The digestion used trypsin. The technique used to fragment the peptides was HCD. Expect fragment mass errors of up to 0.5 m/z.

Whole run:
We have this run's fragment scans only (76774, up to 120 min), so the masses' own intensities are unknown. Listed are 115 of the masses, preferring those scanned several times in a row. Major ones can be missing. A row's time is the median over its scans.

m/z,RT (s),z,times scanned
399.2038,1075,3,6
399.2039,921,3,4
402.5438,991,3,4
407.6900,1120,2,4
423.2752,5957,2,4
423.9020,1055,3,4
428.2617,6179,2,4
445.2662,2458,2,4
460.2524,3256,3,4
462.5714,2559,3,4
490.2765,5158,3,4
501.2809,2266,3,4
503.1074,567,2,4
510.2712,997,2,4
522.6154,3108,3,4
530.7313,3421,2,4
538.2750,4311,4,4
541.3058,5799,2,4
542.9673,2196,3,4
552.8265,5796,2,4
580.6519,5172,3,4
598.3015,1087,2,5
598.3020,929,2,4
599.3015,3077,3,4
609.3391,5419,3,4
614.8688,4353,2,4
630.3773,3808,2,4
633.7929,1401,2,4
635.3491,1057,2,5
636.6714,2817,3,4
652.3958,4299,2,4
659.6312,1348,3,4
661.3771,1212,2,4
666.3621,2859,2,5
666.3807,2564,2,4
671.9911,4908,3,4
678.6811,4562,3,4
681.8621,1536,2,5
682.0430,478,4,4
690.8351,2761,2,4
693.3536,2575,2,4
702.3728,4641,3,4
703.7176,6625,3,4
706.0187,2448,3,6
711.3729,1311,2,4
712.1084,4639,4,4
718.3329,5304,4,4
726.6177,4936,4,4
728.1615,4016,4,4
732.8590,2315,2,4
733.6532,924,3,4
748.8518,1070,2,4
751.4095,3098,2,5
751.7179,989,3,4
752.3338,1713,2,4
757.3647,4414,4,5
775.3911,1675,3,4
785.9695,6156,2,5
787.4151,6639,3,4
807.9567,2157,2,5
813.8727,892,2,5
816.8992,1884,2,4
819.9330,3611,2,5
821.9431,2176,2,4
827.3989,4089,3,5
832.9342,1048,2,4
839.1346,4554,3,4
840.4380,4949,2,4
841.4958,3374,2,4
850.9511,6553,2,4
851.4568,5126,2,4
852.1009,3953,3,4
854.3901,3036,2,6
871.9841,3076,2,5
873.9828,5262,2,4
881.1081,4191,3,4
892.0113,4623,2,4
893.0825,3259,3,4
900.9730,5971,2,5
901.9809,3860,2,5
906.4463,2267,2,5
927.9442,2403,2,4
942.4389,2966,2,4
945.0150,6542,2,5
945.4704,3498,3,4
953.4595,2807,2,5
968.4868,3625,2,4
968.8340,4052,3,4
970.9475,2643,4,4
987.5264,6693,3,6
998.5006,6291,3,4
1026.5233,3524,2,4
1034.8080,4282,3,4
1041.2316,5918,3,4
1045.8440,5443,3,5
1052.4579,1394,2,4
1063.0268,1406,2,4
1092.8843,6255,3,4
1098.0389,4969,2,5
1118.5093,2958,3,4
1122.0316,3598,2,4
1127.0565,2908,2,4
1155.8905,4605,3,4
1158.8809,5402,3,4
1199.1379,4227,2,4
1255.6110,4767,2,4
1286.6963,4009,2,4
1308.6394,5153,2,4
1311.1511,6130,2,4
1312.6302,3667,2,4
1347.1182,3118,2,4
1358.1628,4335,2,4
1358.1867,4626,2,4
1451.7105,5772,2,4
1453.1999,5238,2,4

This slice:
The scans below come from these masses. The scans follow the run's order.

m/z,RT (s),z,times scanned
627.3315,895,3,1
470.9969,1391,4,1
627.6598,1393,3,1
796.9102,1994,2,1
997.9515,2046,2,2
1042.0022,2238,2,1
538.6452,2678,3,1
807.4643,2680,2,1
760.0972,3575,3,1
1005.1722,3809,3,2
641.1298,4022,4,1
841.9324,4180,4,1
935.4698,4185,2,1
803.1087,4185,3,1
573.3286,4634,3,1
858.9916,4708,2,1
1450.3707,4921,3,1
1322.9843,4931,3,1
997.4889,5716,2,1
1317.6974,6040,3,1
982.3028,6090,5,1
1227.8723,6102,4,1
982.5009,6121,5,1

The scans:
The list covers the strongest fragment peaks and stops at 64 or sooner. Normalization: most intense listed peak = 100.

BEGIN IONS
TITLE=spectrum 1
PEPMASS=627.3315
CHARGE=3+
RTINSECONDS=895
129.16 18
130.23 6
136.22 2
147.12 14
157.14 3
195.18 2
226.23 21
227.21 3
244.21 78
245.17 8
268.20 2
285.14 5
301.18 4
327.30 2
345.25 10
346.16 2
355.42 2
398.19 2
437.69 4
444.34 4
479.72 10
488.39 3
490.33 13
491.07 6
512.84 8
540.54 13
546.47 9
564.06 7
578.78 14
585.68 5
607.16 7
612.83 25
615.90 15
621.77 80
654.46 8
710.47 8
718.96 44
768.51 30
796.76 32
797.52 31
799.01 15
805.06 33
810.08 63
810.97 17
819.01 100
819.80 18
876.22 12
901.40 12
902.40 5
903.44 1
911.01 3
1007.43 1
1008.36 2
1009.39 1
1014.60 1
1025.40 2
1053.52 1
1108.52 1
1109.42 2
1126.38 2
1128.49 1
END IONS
Rank 1: RMQLNEELRHEVTPK (99%)
Fragment annotation: 129.16 = a1+ or y1-H2O+; 147.12 = y1+; 226.23 = y2-H2O+; 244.21 = y2+; 345.25 = y3+; 444.34 = y4+; 479.72 = b11+++; 490.33 = y8++; 512.84 = b12+++; 546.47 = b13+++ or y9-NH3++; 578.78 = b14+++; 585.68 = b9++; 621.77 = precursor-H2O+++; 654.46 = b10++; 710.47 = y6+; 718.96 = b11++; 768.51 = b12++; 796.76 = y13++; 810.08 = b13-H2O++; 819.01 = b13++; 901.40 = b7+; 902.40 = b7+ isotope; 1014.60 = b8+

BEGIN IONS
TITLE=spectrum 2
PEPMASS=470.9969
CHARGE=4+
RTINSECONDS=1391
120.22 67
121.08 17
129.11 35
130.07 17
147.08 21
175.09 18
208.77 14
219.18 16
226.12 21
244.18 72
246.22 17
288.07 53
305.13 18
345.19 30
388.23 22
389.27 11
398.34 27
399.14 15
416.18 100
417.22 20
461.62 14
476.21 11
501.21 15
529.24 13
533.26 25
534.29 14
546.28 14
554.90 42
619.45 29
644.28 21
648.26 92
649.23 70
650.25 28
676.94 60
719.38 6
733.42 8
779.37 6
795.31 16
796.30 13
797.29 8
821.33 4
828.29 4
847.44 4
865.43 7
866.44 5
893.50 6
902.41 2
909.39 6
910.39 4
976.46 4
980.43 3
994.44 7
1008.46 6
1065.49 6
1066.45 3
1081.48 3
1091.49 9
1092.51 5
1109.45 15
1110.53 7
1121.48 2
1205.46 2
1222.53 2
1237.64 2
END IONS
Against scan 1, the neutral mass is about 0.99 Da heavier. Recurring here: that scan's b11++, y1+, y2+ and y3+.
Rank 1: RMQLN[+0.9840]EELRHEVTPK (99%)
Fragment annotation: 129.11 = a1+ or y1-H2O+; 147.08 = y1+; 208.77 = b3++; 226.12 = y2-H2O+; 244.18 = y2+; 288.07 = b2+; 345.19 = y3+; 388.23 = a3+; 416.18 = b3+; 417.22 = b3+ isotope; 529.24 = b4+; 554.90 = y9++; 619.45 = y10++; 644.28 = b5+; 676.94 = y11++; 719.38 = b11++; 733.42 = y12++; 902.41 = b7+; 1237.64 = y10+

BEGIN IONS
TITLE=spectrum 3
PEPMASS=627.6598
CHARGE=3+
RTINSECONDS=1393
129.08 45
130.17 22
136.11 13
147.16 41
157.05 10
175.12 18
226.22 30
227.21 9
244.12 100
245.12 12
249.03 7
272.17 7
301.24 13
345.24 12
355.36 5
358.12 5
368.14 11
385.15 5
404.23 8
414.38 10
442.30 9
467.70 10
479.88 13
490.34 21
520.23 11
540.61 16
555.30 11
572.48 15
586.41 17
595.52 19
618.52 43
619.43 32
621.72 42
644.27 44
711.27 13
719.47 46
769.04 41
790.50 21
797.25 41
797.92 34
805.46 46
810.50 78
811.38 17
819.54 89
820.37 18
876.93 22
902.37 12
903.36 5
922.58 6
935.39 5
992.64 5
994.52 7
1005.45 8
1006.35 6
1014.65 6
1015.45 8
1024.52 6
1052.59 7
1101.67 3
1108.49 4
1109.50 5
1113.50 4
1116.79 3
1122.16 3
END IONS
The same neutral mass as scan 2, at another charge and at about the same time. The peaks in common include scan 2's b5+, b7+, b11++, y1+, y2+ and y3+.
Rank 1: RMQLN[+0.9840]EELRHEVTPK (85%); alternatively RMQ[+0.9840]LNEELRHEVTPK (10%)
The doubt is over which residue is modified.
Fragment annotation, assuming the first: 129.08 = a1+ or y1-H2O+; 147.16 = y1+; 226.22 = y2-H2O+; 244.12 = y2+; 345.24 = y3+; 479.88 = b11+++; 490.34 = y8++; 555.30 = y5-H2O+ or y9++; 586.41 = b9++; 621.72 = precursor-H2O+++; 644.27 = b5+; 719.47 = b11++; 769.04 = b12++; 797.25 = y13++; 810.50 = b13-H2O++; 819.54 = b13++; 902.37 = b7+; 903.36 = b7+ isotope; 1015.45 = b8+; 1108.49 = y9+

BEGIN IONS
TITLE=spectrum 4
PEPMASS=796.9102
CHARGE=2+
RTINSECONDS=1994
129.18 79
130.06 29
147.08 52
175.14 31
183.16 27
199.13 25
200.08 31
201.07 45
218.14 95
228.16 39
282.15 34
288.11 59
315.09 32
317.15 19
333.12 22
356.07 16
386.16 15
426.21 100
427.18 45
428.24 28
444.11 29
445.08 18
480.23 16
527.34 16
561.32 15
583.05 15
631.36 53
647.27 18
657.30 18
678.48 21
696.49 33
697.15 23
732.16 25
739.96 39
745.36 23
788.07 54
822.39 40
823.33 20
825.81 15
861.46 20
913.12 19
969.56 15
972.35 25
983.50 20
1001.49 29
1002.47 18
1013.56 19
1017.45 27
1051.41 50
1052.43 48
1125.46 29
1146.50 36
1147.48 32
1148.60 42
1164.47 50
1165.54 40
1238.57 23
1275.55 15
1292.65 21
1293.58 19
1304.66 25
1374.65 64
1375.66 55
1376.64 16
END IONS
Rank 1: ISVQLNDGREFDAK as its M+1 isotope (99%)
Fragment annotation: 147.08 = y1+; 183.16 = b2-H2O+; 200.08 = y2-H2O+; 201.07 = b2+; 218.14 = y2+; 282.15 = b3-H2O+; 333.12 = y3+; 428.24 = b4+; 480.23 = y4+; 583.05 = y10++; 647.27 = y11++; 696.49 = y12++; 739.96 = y13++; 822.39 = y7+; 823.33 = y7+ isotope; 983.50 = b9+; 1051.41 = y9+; 1164.47 = y10+; 1165.54 = y10+ isotope; 1275.55 = y11-NH3+; 1292.65 = y11+; 1293.58 = y11+ isotope; 1374.65 = b12+; 1375.66 = b12+ isotope

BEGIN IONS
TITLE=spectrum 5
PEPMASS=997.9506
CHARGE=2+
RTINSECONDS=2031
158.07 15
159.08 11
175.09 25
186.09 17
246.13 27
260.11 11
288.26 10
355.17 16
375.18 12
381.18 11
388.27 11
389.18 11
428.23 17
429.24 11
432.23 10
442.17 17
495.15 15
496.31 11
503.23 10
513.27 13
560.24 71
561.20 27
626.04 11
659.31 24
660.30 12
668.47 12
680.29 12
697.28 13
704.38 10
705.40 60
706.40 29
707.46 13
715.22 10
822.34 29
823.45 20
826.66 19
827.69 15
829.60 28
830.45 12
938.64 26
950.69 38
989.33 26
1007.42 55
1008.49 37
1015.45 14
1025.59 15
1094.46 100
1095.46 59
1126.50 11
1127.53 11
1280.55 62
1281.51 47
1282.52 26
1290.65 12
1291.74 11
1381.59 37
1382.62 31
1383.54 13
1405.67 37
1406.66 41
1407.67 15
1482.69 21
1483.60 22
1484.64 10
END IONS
Rank 1: none found

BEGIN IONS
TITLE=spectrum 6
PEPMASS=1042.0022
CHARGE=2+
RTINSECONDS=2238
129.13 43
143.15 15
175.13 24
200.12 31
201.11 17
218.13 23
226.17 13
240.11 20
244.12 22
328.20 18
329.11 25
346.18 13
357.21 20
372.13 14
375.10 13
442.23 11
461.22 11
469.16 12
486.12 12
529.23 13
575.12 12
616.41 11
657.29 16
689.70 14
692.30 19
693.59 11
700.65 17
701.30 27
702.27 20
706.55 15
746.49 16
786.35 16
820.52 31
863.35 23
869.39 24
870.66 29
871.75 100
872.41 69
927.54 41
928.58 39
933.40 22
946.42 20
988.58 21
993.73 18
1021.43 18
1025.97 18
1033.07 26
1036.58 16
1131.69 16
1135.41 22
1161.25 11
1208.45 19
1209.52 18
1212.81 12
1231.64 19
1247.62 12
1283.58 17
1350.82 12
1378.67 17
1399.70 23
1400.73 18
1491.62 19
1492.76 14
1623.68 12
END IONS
Rank 1: AKVTEKETTFNELMN[+0.9840]QQA (95%)
Fragment annotation: 200.12 = b2+; 218.13 = y2+; 328.20 = y3-H2O+; 329.11 = y3-NH3+; 346.18 = y3+; 372.13 = a4+; 461.22 = y4+; 529.23 = b5+; 575.12 = y5-NH3+; 657.29 = b6+; 746.49 = b13++; 786.35 = b7+; 869.39 = b8-H2O+; 870.66 = b8-NH3+; 988.58 = b9+; 1033.07 = precursor-H2O++; 1135.41 = b10+; 1231.64 = b11-H2O+; 1378.67 = b12+; 1491.62 = b13+; 1492.76 = b13+ isotope

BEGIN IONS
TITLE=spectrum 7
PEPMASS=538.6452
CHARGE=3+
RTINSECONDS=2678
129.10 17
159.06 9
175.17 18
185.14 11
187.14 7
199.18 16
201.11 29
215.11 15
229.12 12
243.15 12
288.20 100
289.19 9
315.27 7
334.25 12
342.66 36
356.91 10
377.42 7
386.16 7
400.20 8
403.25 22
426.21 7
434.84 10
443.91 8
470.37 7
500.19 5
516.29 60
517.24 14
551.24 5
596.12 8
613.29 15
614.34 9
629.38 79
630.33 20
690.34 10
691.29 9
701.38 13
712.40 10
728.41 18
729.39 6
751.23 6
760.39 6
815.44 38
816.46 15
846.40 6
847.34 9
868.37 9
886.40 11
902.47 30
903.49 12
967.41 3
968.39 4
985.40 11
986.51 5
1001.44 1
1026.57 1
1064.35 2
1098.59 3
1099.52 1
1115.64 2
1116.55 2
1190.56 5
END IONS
Rank 1: LEKQNVSSVIIDLR (99%)
Fragment annotation: 175.17 = y1+; 215.11 = a2+; 243.15 = b2+; 288.20 = y2+; 315.27 = y5++; 356.91 = b6++; 386.16 = y3-NH3+; 400.20 = b7++; 403.25 = y3+; 434.84 = b8-H2O++; 443.91 = b8++; 516.29 = y4+; 517.24 = y4+ isotope; 613.29 = b5+; 629.38 = y5+; 630.33 = y5+ isotope; 712.40 = b6+; 728.41 = y6+; 729.39 = y6+ isotope; 751.23 = y13++; 815.44 = y7+; 816.46 = y7+ isotope; 868.37 = b8-H2O+; 886.40 = b8+; 902.47 = y8+; 903.49 = y8+ isotope; 967.41 = b9-H2O+; 968.39 = b9-NH3+; 985.40 = b9+; 986.51 = b9+ isotope; 1098.59 = b10+; 1099.52 = b10+ isotope; 1115.64 = y10+; 1116.55 = y10+ isotope

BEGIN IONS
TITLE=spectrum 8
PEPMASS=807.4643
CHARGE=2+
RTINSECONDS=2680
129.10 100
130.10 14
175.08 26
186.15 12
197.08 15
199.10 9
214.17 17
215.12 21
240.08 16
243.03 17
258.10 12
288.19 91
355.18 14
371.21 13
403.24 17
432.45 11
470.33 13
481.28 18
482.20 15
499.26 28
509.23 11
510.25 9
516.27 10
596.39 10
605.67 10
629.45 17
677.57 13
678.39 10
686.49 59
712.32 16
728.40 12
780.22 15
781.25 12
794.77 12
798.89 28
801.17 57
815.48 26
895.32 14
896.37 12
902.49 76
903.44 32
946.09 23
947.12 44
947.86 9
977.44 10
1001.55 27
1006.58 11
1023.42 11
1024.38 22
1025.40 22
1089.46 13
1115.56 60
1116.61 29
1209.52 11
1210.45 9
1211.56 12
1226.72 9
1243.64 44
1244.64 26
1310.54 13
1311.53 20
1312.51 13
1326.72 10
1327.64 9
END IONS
The same neutral mass as scan 7, at another charge and at about the same time. Recurring here: scan 7's y2+, y3+, y4+, y5+, y6+, y7+, y8+ and y10+.
Rank 1: LEKQNVSSVIIDLR (90%); alternatively LEKQNVSSIVIDLR (5%)
Different peptides fit this precursor.
Fragment annotation, assuming the first: 175.08 = y1+; 215.12 = a2+; 243.03 = b2+; 288.19 = y2+; 371.21 = b3+; 403.24 = y3+; 481.28 = b4-H2O+; 499.26 = b4+; 516.27 = y4+; 629.45 = y5+; 686.49 = y12++; 712.32 = b6+; 728.40 = y6+; 815.48 = y7+; 902.49 = y8+; 903.44 = y8+ isotope; 1001.55 = y9+; 1115.56 = y10+; 1116.61 = y10+ isotope; 1211.56 = b11+; 1243.64 = y11+; 1244.64 = y11+ isotope; 1326.72 = b12+; 1327.64 = b12+ isotope

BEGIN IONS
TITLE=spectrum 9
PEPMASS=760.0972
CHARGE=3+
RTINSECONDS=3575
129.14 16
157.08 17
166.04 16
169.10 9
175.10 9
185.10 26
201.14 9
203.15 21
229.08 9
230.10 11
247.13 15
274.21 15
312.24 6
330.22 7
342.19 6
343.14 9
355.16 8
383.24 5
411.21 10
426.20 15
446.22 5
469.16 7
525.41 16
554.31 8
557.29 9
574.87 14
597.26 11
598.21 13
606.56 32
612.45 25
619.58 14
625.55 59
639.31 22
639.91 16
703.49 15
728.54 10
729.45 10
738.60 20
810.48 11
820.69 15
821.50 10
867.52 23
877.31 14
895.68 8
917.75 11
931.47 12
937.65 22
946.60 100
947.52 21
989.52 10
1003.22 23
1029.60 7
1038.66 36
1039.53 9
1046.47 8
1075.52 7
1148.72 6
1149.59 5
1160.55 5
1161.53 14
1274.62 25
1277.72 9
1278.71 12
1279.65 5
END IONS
Rank 1: RGVLKPGVELVEPTSGNTGIALA (99%)
Fragment annotation: 129.14 = a1+; 157.08 = b3++; 185.10 = y2-H2O+; 203.15 = y2+; 274.21 = y3+; 426.20 = b4+; 469.16 = b9++; 525.41 = b10++; 554.31 = b5+; 574.87 = b11++; 606.56 = b18-H2O+++ or y13-H2O++; 612.45 = b18+++; 625.55 = b19-H2O+++; 639.31 = b12++; 738.60 = b14++; 810.48 = b16++; 867.52 = b17++; 937.65 = b19-H2O++; 946.60 = b19++; 1003.22 = b20++; 1029.60 = b21-H2O++; 1038.66 = b21++; 1148.72 = b11+; 1149.59 = b11+ isotope; 1277.72 = b12+

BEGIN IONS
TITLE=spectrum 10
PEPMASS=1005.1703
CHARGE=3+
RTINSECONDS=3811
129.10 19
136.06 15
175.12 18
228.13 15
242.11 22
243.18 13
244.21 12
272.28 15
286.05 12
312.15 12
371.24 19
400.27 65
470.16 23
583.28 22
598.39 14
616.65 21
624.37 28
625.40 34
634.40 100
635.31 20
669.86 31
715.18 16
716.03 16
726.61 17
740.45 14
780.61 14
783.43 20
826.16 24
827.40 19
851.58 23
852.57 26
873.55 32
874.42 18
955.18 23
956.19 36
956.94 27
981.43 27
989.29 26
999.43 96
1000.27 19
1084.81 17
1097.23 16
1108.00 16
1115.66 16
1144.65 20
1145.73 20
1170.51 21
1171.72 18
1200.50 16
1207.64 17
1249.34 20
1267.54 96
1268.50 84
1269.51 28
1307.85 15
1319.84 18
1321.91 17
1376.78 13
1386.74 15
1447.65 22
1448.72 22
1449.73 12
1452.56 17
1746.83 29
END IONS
Rank 1: GAIEVLIREYSSELNAPSQESDSHPRK as its M+1 isotope (80%)
Fragment annotation: 129.10 = b2+; 136.06 = Imm-Y; 242.11 = b3+; 286.05 = y2-NH3+; 371.24 = b4+; 400.27 = y3+; 470.16 = b5+; 583.28 = b6+; 616.65 = b11++; 624.37 = y5+; 634.40 = y11++; 669.86 = y12++; 726.61 = y13++; 783.43 = y14++; 826.16 = y7+; 852.57 = b8+; 873.55 = b16++; 955.18 = y8+; 981.43 = b9+; 1144.65 = b10+; 1170.51 = y10+; 1267.54 = y11+; 1268.50 = y11+ isotope; 1321.91 = y23++; 1447.65 = b13+; 1448.72 = b13+ isotope; 1452.56 = y13+

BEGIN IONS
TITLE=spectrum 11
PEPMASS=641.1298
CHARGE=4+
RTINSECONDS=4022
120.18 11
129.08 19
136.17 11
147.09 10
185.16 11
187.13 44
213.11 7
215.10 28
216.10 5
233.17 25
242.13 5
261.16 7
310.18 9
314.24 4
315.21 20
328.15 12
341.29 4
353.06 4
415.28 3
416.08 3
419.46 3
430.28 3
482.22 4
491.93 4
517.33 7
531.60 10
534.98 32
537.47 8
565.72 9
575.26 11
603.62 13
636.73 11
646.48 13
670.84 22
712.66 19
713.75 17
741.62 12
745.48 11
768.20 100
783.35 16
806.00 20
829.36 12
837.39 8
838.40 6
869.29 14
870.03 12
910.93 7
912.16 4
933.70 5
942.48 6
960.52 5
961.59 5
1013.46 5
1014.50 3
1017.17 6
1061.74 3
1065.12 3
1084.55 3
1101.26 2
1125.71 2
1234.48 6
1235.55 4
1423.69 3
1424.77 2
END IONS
Rank 1: TLLVGVIKPESPATAAAILASKDPAK (99%)
Fragment annotation: 129.08 = y1-H2O+; 147.09 = y1+; 187.13 = a2+; 215.10 = b2+; 310.18 = b3-H2O+; 315.21 = y3+; 328.15 = b3+; 415.28 = y8++; 430.28 = y4+; 636.73 = precursor-H2O++++; 712.66 = y22+++ or y15++; 745.48 = y23+++; 783.35 = y24+++; 806.00 = b25+++; 829.36 = y8+; 869.29 = y18++; 933.70 = y19++; 942.48 = y9+; 1013.46 = y10+; 1014.50 = y10+ isotope; 1084.55 = y11+; 1424.77 = y15+

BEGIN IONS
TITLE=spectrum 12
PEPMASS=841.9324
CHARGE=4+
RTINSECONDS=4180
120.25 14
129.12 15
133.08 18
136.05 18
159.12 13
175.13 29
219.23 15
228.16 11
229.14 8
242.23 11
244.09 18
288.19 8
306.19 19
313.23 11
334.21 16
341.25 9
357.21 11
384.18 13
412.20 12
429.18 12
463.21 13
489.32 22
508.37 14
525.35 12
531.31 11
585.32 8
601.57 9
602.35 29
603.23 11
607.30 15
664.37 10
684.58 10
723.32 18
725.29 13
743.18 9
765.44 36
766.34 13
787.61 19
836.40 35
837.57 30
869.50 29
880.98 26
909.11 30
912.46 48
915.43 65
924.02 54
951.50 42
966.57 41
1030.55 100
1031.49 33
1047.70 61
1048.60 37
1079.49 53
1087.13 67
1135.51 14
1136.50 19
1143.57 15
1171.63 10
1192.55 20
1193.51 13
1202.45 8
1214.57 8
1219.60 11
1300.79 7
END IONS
Rank 1: AVVHTVGPVWRGGEQNEDQLLQDAYLNSLR (99%)
Fragment annotation: 136.05 = Imm-Y; 159.12 = Imm-W; 175.13 = y1+; 242.23 = a3+; 288.19 = y2+; 357.21 = y3-H2O+; 489.32 = y4+; 508.37 = b5+; 585.32 = y5-NH3+; 602.35 = y5+; 603.23 = y5+ isotope; 607.30 = b6+; 664.37 = b7+; 723.32 = b14++; 725.29 = b20+++; 765.44 = y6+; 766.34 = y6+ isotope; 787.61 = b15++; 836.40 = y7+; 909.11 = b17++; 951.50 = y8+; 966.57 = b18++; 1030.55 = b19++; 1079.49 = y9+; 1087.13 = b20++; 1143.57 = b21++; 1192.55 = y10+; 1193.51 = y10+ isotope; 1300.79 = b24++

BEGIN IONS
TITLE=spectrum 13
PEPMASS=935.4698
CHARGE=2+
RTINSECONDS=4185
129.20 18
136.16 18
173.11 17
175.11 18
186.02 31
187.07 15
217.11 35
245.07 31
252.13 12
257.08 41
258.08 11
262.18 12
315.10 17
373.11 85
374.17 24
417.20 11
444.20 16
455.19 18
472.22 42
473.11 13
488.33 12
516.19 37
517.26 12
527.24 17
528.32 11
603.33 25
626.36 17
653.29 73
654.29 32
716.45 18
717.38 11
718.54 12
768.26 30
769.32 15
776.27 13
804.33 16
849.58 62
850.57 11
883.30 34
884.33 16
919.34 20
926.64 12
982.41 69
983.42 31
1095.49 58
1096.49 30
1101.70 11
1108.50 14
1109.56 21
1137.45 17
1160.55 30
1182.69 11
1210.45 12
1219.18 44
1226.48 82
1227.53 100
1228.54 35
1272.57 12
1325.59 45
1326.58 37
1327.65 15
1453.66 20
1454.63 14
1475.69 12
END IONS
Rank 1: ATPFQVMIVDDHPLMR (99%)
Fragment annotation: 173.11 = b2+; 175.11 = y1+; 252.13 = b3-H2O+; 417.20 = b4+; 516.19 = y4+; 517.26 = y4+ isotope; 527.24 = b5-H2O+; 626.36 = b6-H2O+; 653.29 = y5+; 654.29 = y5+ isotope; 768.26 = y6+; 769.32 = y6+ isotope; 849.58 = y14++; 883.30 = y7+; 884.33 = y7+ isotope; 926.64 = precursor-H2O++; 982.41 = y8+; 983.42 = y8+ isotope; 1095.49 = y9+; 1096.49 = y9+ isotope; 1226.48 = y10+; 1325.59 = y11+; 1326.58 = y11+ isotope; 1453.66 = y12+; 1454.63 = y12+ isotope

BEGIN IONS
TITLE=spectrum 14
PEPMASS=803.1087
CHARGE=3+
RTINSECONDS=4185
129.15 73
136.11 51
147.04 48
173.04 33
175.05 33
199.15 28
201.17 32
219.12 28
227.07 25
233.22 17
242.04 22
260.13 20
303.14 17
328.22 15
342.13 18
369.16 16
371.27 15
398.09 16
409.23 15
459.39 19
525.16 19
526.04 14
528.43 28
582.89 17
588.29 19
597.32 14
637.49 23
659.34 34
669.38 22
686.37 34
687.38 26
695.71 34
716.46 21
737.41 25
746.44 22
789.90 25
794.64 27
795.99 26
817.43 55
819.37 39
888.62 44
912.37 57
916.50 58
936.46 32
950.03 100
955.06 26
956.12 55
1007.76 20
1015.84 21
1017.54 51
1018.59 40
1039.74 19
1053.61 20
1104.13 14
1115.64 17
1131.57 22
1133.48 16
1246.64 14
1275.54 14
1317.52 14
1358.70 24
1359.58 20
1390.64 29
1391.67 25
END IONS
Rank 1: AIRFVVMVTPEDLKANAEYIK (99%)
Fragment annotation: 129.15 = y1-H2O+; 136.11 = Imm-Y; 147.04 = y1+; 242.04 = y2-H2O+; 260.13 = y2+; 369.16 = y6++; 409.23 = b7++; 582.89 = y10++; 669.38 = b6-NH3+; 686.37 = b6+; 695.71 = y12++; 737.41 = y6+; 746.44 = y13++; 795.99 = y14++; 817.43 = b7+; 916.50 = b8+; 936.46 = y8+; 1017.54 = b9+; 1018.59 = b9+ isotope; 1131.57 = b20++; 1358.70 = b12+; 1359.58 = b12+ isotope; 1390.64 = y12+; 1391.67 = y12+ isotope

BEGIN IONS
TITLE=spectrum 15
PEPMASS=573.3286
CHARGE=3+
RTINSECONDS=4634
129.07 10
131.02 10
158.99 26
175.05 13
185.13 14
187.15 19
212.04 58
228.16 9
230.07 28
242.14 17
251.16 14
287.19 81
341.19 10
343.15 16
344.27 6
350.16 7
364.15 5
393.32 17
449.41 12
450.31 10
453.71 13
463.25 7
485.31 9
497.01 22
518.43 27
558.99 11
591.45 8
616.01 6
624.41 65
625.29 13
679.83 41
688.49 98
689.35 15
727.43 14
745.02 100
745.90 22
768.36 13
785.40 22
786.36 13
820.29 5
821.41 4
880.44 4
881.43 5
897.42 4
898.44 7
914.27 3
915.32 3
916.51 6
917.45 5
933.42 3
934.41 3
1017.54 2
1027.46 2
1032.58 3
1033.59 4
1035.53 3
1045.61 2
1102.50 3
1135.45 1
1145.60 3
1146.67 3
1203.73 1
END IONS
Rank 1: [+43.0058]-SVLQVLHIPDERLR (90%)
Fragment annotation: 131.02 = b1+; 175.05 = y1+; 212.04 = b2-H2O+; 230.07 = b2+; 287.19 = y4++; 343.15 = b3+; 393.32 = y6++; 497.01 = y12+++; 518.43 = y8++; 624.41 = y10++; 679.83 = y11-H2O++ or y11-NH3++; 688.49 = y11++; 745.02 = y12++; 768.36 = y6-NH3+; 785.40 = y6+; 786.36 = y6+ isotope; 820.29 = b7+; 880.44 = y7-H2O+; 881.43 = y7-NH3+; 898.44 = y7+; 916.51 = b8-NH3+; 933.42 = b8+; 1017.54 = y8-H2O+; 1035.53 = y8+; 1145.60 = b10+; 1146.67 = b10+ isotope

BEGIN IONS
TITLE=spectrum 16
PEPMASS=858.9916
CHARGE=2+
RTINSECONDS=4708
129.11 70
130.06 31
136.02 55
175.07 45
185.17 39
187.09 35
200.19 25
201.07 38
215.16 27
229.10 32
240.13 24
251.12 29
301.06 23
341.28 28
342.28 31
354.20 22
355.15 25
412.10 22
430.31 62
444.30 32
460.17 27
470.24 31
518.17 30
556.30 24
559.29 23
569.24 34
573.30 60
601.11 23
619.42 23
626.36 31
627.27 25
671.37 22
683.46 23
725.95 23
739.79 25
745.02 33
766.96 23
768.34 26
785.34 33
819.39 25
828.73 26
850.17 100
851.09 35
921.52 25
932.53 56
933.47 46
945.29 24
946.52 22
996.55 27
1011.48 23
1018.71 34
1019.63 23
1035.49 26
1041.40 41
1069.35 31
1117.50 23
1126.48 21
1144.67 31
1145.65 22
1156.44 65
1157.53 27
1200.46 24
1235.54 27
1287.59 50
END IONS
Against scan 15, this peptide measures about 1.00 Da lighter. Shared peaks include that scan's y1+, y6+, y8+, y8++ and y12++.
Rank 1: [+42.0106]-SVLQVLHIPDERLR (99%)
Fragment annotation: 175.07 = y1+; 201.07 = a2+; 229.10 = b2+; 342.28 = b3+; 444.30 = y3+; 470.24 = b4+; 518.17 = y8++; 556.30 = y4-NH3+; 569.24 = b5+; 573.30 = y4+; 671.37 = y5-NH3+; 745.02 = y12++; 768.34 = y6-NH3+; 785.34 = y6+; 819.39 = b7+; 850.17 = precursor-H2O++; 932.53 = b8+; 1035.49 = y8+; 1144.67 = b10+; 1145.65 = b10+ isotope

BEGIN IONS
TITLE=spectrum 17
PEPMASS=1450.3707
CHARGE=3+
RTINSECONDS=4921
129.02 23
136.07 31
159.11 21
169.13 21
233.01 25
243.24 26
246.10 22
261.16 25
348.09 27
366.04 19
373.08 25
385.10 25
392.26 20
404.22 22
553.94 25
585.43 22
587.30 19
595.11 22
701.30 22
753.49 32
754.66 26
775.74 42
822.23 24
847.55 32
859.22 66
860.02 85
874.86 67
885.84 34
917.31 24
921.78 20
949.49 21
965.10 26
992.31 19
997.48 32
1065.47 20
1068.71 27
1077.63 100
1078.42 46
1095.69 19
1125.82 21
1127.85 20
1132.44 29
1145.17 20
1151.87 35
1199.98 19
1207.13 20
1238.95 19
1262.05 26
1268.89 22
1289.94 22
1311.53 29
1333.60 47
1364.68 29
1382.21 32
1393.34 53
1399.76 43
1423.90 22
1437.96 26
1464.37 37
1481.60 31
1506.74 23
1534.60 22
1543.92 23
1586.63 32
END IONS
Rank 1: unassigned

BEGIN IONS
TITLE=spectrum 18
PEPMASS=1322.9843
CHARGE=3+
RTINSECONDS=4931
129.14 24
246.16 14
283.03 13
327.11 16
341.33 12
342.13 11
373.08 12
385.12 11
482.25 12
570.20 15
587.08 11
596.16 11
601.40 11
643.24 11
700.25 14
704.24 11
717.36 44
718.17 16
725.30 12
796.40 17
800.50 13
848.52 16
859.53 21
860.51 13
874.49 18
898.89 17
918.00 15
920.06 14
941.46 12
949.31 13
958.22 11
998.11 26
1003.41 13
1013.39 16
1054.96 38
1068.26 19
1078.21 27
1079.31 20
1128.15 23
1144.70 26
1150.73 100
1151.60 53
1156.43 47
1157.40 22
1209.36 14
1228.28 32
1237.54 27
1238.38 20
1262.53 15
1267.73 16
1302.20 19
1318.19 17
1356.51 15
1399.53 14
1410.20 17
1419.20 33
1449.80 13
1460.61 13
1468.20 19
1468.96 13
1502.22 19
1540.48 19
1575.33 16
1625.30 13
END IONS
Rank 1: SSIGQNMVTIVQSN[+0.9840]GNLDPVESPEGYVAFSKPTEVSGK (60%); alternatively SSIGQNMVTIVQSNGNLDPVESPEGYVAFSKPTEVSGK as its M+1 isotope (15%); alternatively SSIGQNMVTIVQSNGN[+0.9840]LDPVESPEGYVAFSKPTEVSGK (10%); alternatively SSIGQNMVTIVQ[+0.9840]SNGNLDPVESPEGYVAFSKPTEVSGK (5%)
Fragment annotation, assuming the first: 129.14 = y1-H2O+; 327.11 = b4-H2O+; 570.20 = b6-NH3+; 587.08 = b6+; 700.25 = b7-H2O+ or y7-NH3+; 717.36 = y7+; 848.52 = y16++; 1054.96 = y20++; 1150.73 = y11+; 1151.60 = y11+ isotope; 1410.20 = y27-H2O++; 1419.20 = y27++; 1460.61 = b14+; 1625.30 = y31++

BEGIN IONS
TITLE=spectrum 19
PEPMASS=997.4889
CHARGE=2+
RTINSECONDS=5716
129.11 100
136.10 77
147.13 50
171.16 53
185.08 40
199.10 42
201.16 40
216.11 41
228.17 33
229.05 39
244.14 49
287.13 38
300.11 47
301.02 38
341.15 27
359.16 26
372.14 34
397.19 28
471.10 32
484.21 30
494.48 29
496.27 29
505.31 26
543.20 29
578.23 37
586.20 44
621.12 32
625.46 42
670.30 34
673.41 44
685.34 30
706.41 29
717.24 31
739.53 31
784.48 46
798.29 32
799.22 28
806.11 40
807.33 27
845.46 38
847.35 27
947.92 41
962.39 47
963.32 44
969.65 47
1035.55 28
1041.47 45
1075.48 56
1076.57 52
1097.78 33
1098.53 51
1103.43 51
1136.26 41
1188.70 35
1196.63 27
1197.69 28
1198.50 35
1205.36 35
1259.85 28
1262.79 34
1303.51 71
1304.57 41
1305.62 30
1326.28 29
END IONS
Rank 1: IGEYDIDILDVQDNMIK (98%)
Fragment annotation: 136.10 = Imm-Y; 147.13 = y1+; 171.16 = b2+; 300.11 = b3+; 505.31 = y4+; 578.23 = b5+; 847.35 = y7+; 962.39 = y8+; 1075.48 = y9+; 1188.70 = y10+; 1303.51 = y11+; 1304.57 = y11+ isotope

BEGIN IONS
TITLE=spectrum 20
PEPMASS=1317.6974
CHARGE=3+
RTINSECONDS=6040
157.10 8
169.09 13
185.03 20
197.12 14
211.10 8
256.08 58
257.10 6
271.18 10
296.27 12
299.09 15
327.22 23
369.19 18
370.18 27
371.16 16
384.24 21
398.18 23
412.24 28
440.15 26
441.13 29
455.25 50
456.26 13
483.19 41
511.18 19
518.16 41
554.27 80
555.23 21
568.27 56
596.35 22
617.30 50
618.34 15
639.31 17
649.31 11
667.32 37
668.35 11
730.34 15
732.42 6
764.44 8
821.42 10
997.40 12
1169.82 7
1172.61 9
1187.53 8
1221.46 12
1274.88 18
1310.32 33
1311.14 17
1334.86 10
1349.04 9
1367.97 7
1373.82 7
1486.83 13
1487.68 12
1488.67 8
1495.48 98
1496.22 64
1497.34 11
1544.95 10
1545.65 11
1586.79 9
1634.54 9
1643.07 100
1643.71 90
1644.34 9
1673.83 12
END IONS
Rank 1: not identified

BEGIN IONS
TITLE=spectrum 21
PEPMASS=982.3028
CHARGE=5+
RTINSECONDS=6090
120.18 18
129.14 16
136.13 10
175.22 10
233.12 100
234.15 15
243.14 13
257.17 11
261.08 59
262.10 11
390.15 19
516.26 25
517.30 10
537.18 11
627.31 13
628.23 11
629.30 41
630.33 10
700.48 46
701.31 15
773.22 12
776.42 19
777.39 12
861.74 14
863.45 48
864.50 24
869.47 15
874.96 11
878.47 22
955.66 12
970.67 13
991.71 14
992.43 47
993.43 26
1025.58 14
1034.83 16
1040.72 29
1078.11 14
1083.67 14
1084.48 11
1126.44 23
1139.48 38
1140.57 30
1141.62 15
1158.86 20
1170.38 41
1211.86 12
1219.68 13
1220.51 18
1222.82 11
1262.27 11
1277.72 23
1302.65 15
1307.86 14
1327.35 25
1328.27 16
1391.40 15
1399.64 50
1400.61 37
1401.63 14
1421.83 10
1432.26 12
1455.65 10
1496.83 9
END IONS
Rank 1: FLEQQNQVLQTKWELLQQVDTSTRTHNLEPYFESFINNLR (99%)
Fragment annotation: 136.13 = Imm-Y; 175.22 = y1+; 233.12 = a2+; 243.14 = b2-H2O+; 261.08 = b2+; 390.15 = b3+; 516.26 = y4+; 517.30 = y4+ isotope; 629.30 = y5+; 630.33 = y5+ isotope; 700.48 = y11++; 776.42 = y6+; 777.39 = y6+ isotope; 863.45 = y7+; 864.50 = y7+ isotope; 970.67 = y24+++; 992.43 = y8+; 993.43 = y8+ isotope; 1139.48 = y9+; 1140.57 = y9+ isotope; 1170.38 = b29+++; 1220.51 = y20++; 1277.72 = y21++; 1302.65 = y10+; 1307.86 = y32+++; 1327.35 = y22++; 1391.40 = y23++; 1399.64 = y11+; 1400.61 = y11+ isotope; 1455.65 = y24++

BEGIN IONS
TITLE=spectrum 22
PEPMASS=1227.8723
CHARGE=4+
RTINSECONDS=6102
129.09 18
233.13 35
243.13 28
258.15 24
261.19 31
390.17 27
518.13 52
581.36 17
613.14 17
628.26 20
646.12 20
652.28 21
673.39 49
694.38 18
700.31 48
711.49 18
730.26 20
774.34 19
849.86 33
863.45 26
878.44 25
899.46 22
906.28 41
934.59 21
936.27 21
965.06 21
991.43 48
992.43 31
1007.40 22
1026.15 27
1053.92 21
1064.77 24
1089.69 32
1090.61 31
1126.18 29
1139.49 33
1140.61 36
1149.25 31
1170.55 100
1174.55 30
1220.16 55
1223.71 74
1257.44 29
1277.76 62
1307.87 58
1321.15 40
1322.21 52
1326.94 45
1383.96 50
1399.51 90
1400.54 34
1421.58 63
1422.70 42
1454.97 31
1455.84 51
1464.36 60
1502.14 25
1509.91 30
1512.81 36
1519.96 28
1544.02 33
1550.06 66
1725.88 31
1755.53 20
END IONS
Rank 1: FLEQQNQVLQTKWELLQQVDTSTRTHNLEPYFESFINNLR as its M+1 isotope (35%); alternatively FLEQQN[+0.9840]QVLQTKWELLQQVDTSTRTHNLEPYFESFINNLR (15%); alternatively FLEQQNQVLQ[+0.9840]TKWELLQQVDTSTRTHNLEPYFESFINNLR (10%); alternatively FLEQQNQ[+0.9840]VLQTKWELLQQVDTSTRTHNLEPYFESFINNLR (10%)
Fragment annotation, assuming the first: 233.13 = a2+; 243.13 = b2-H2O+; 261.19 = b2+; 390.17 = b3+; 518.13 = b4+; 628.26 = b5-H2O+; 646.12 = b5+; 652.28 = y10++; 700.31 = y11++; 863.45 = y7+; 878.44 = y14++; 934.59 = b15-H2O++; 1089.69 = b27+++; 1126.18 = y18++; 1139.49 = y9+; 1170.55 = b29+++; 1220.16 = y20++; 1277.76 = y21++; 1307.87 = y32+++; 1326.94 = y22++; 1399.51 = y11+; 1400.54 = y11+ isotope; 1421.58 = y35+++; 1454.97 = y24++; 1464.36 = y36+++; 1550.06 = y38+++; 1725.88 = y28++

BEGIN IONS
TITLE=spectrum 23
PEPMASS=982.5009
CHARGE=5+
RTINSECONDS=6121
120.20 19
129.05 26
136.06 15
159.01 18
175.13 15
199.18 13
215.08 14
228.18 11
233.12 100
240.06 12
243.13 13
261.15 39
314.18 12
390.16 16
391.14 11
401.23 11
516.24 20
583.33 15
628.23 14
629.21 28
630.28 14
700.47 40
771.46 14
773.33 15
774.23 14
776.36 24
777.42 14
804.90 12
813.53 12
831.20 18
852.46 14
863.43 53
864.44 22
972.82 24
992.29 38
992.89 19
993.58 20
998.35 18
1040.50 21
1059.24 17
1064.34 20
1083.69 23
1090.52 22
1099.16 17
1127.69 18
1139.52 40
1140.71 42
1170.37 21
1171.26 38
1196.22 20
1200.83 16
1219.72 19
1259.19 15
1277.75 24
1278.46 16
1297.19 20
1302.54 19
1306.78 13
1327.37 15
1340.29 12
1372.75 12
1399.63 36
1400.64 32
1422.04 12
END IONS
Rank 1: FLEQQNQVLQTKWELLQQVDTSTRTHNLEPYFESFINNLR as its M+1 isotope (55%); alternatively FLEQQN[+0.9840]QVLQTKWELLQQVDTSTRTHNLEPYFESFINNLR (5%); alternatively FLEQQ[+0.9840]NQVLQTKWELLQQVDTSTRTHNLEPYFESFINNLR (5%)
Fragment annotation, assuming the first: 136.06 = Imm-Y; 159.01 = Imm-W; 175.13 = y1+; 233.12 = a2+; 243.13 = b2-H2O+; 261.15 = b2+; 390.16 = b3+; 516.24 = y4+; 628.23 = b5-H2O+; 629.21 = b5-NH3+ or y5+; 700.47 = y11++; 776.36 = y6+; 777.42 = y6+ isotope; 863.43 = y7+; 864.44 = y7+ isotope; 992.29 = y8+; 1139.52 = y9+; 1170.37 = b29+++; 1277.75 = y21++; 1302.54 = y10+; 1327.37 = y22++; 1399.63 = y11+; 1400.64 = y11+ isotope

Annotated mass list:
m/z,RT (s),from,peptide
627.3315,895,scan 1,RMQLNEELRHEVTPK
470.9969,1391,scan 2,RMQLN[+0.9840]EELRHEVTPK
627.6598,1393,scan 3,RMQLN[+0.9840]EELRHEVTPK (site uncertain)
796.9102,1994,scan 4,ISVQLNDGREFDAK as its M+1 isotope
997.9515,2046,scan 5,no label
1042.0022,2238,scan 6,AKVTEKETTFNELMN[+0.9840]QQA
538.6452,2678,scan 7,LEKQNVSSVIIDLR
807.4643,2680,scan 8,LEKQNVSSVIIDLR
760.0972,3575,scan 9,RGVLKPGVELVEPTSGNTGIALA
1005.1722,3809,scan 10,GAIEVLIREYSSELNAPSQESDSHPRK as its M+1 isotope (uncertain)
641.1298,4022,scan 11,TLLVGVIKPESPATAAAILASKDPAK
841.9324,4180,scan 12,AVVHTVGPVWRGGEQNEDQLLQDAYLNSLR
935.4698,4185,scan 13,ATPFQVMIVDDHPLMR
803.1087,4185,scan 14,AIRFVVMVTPEDLKANAEYIK
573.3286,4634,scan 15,[+43.0058]-SVLQVLHIPDERLR
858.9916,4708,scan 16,[+42.0106]-SVLQVLHIPDERLR
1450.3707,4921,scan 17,no label
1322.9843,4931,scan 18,SSIGQNMVTIVQSN[+0.9840]GNLDPVESPEGYVAFSKPTEVSGK (modification uncertain)
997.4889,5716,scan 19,IGEYDIDILDVQDNMIK
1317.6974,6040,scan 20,no label
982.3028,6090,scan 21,FLEQQNQVLQTKWELLQQVDTSTRTHNLEPYFESFINNLR
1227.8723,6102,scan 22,FLEQQNQVLQTKWELLQQVDTSTRTHNLEPYFESFINNLR as its M+1 isotope (only a guess)
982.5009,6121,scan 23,FLEQQNQVLQTKWELLQQVDTSTRTHNLEPYFESFINNLR as its M+1 isotope (uncertain)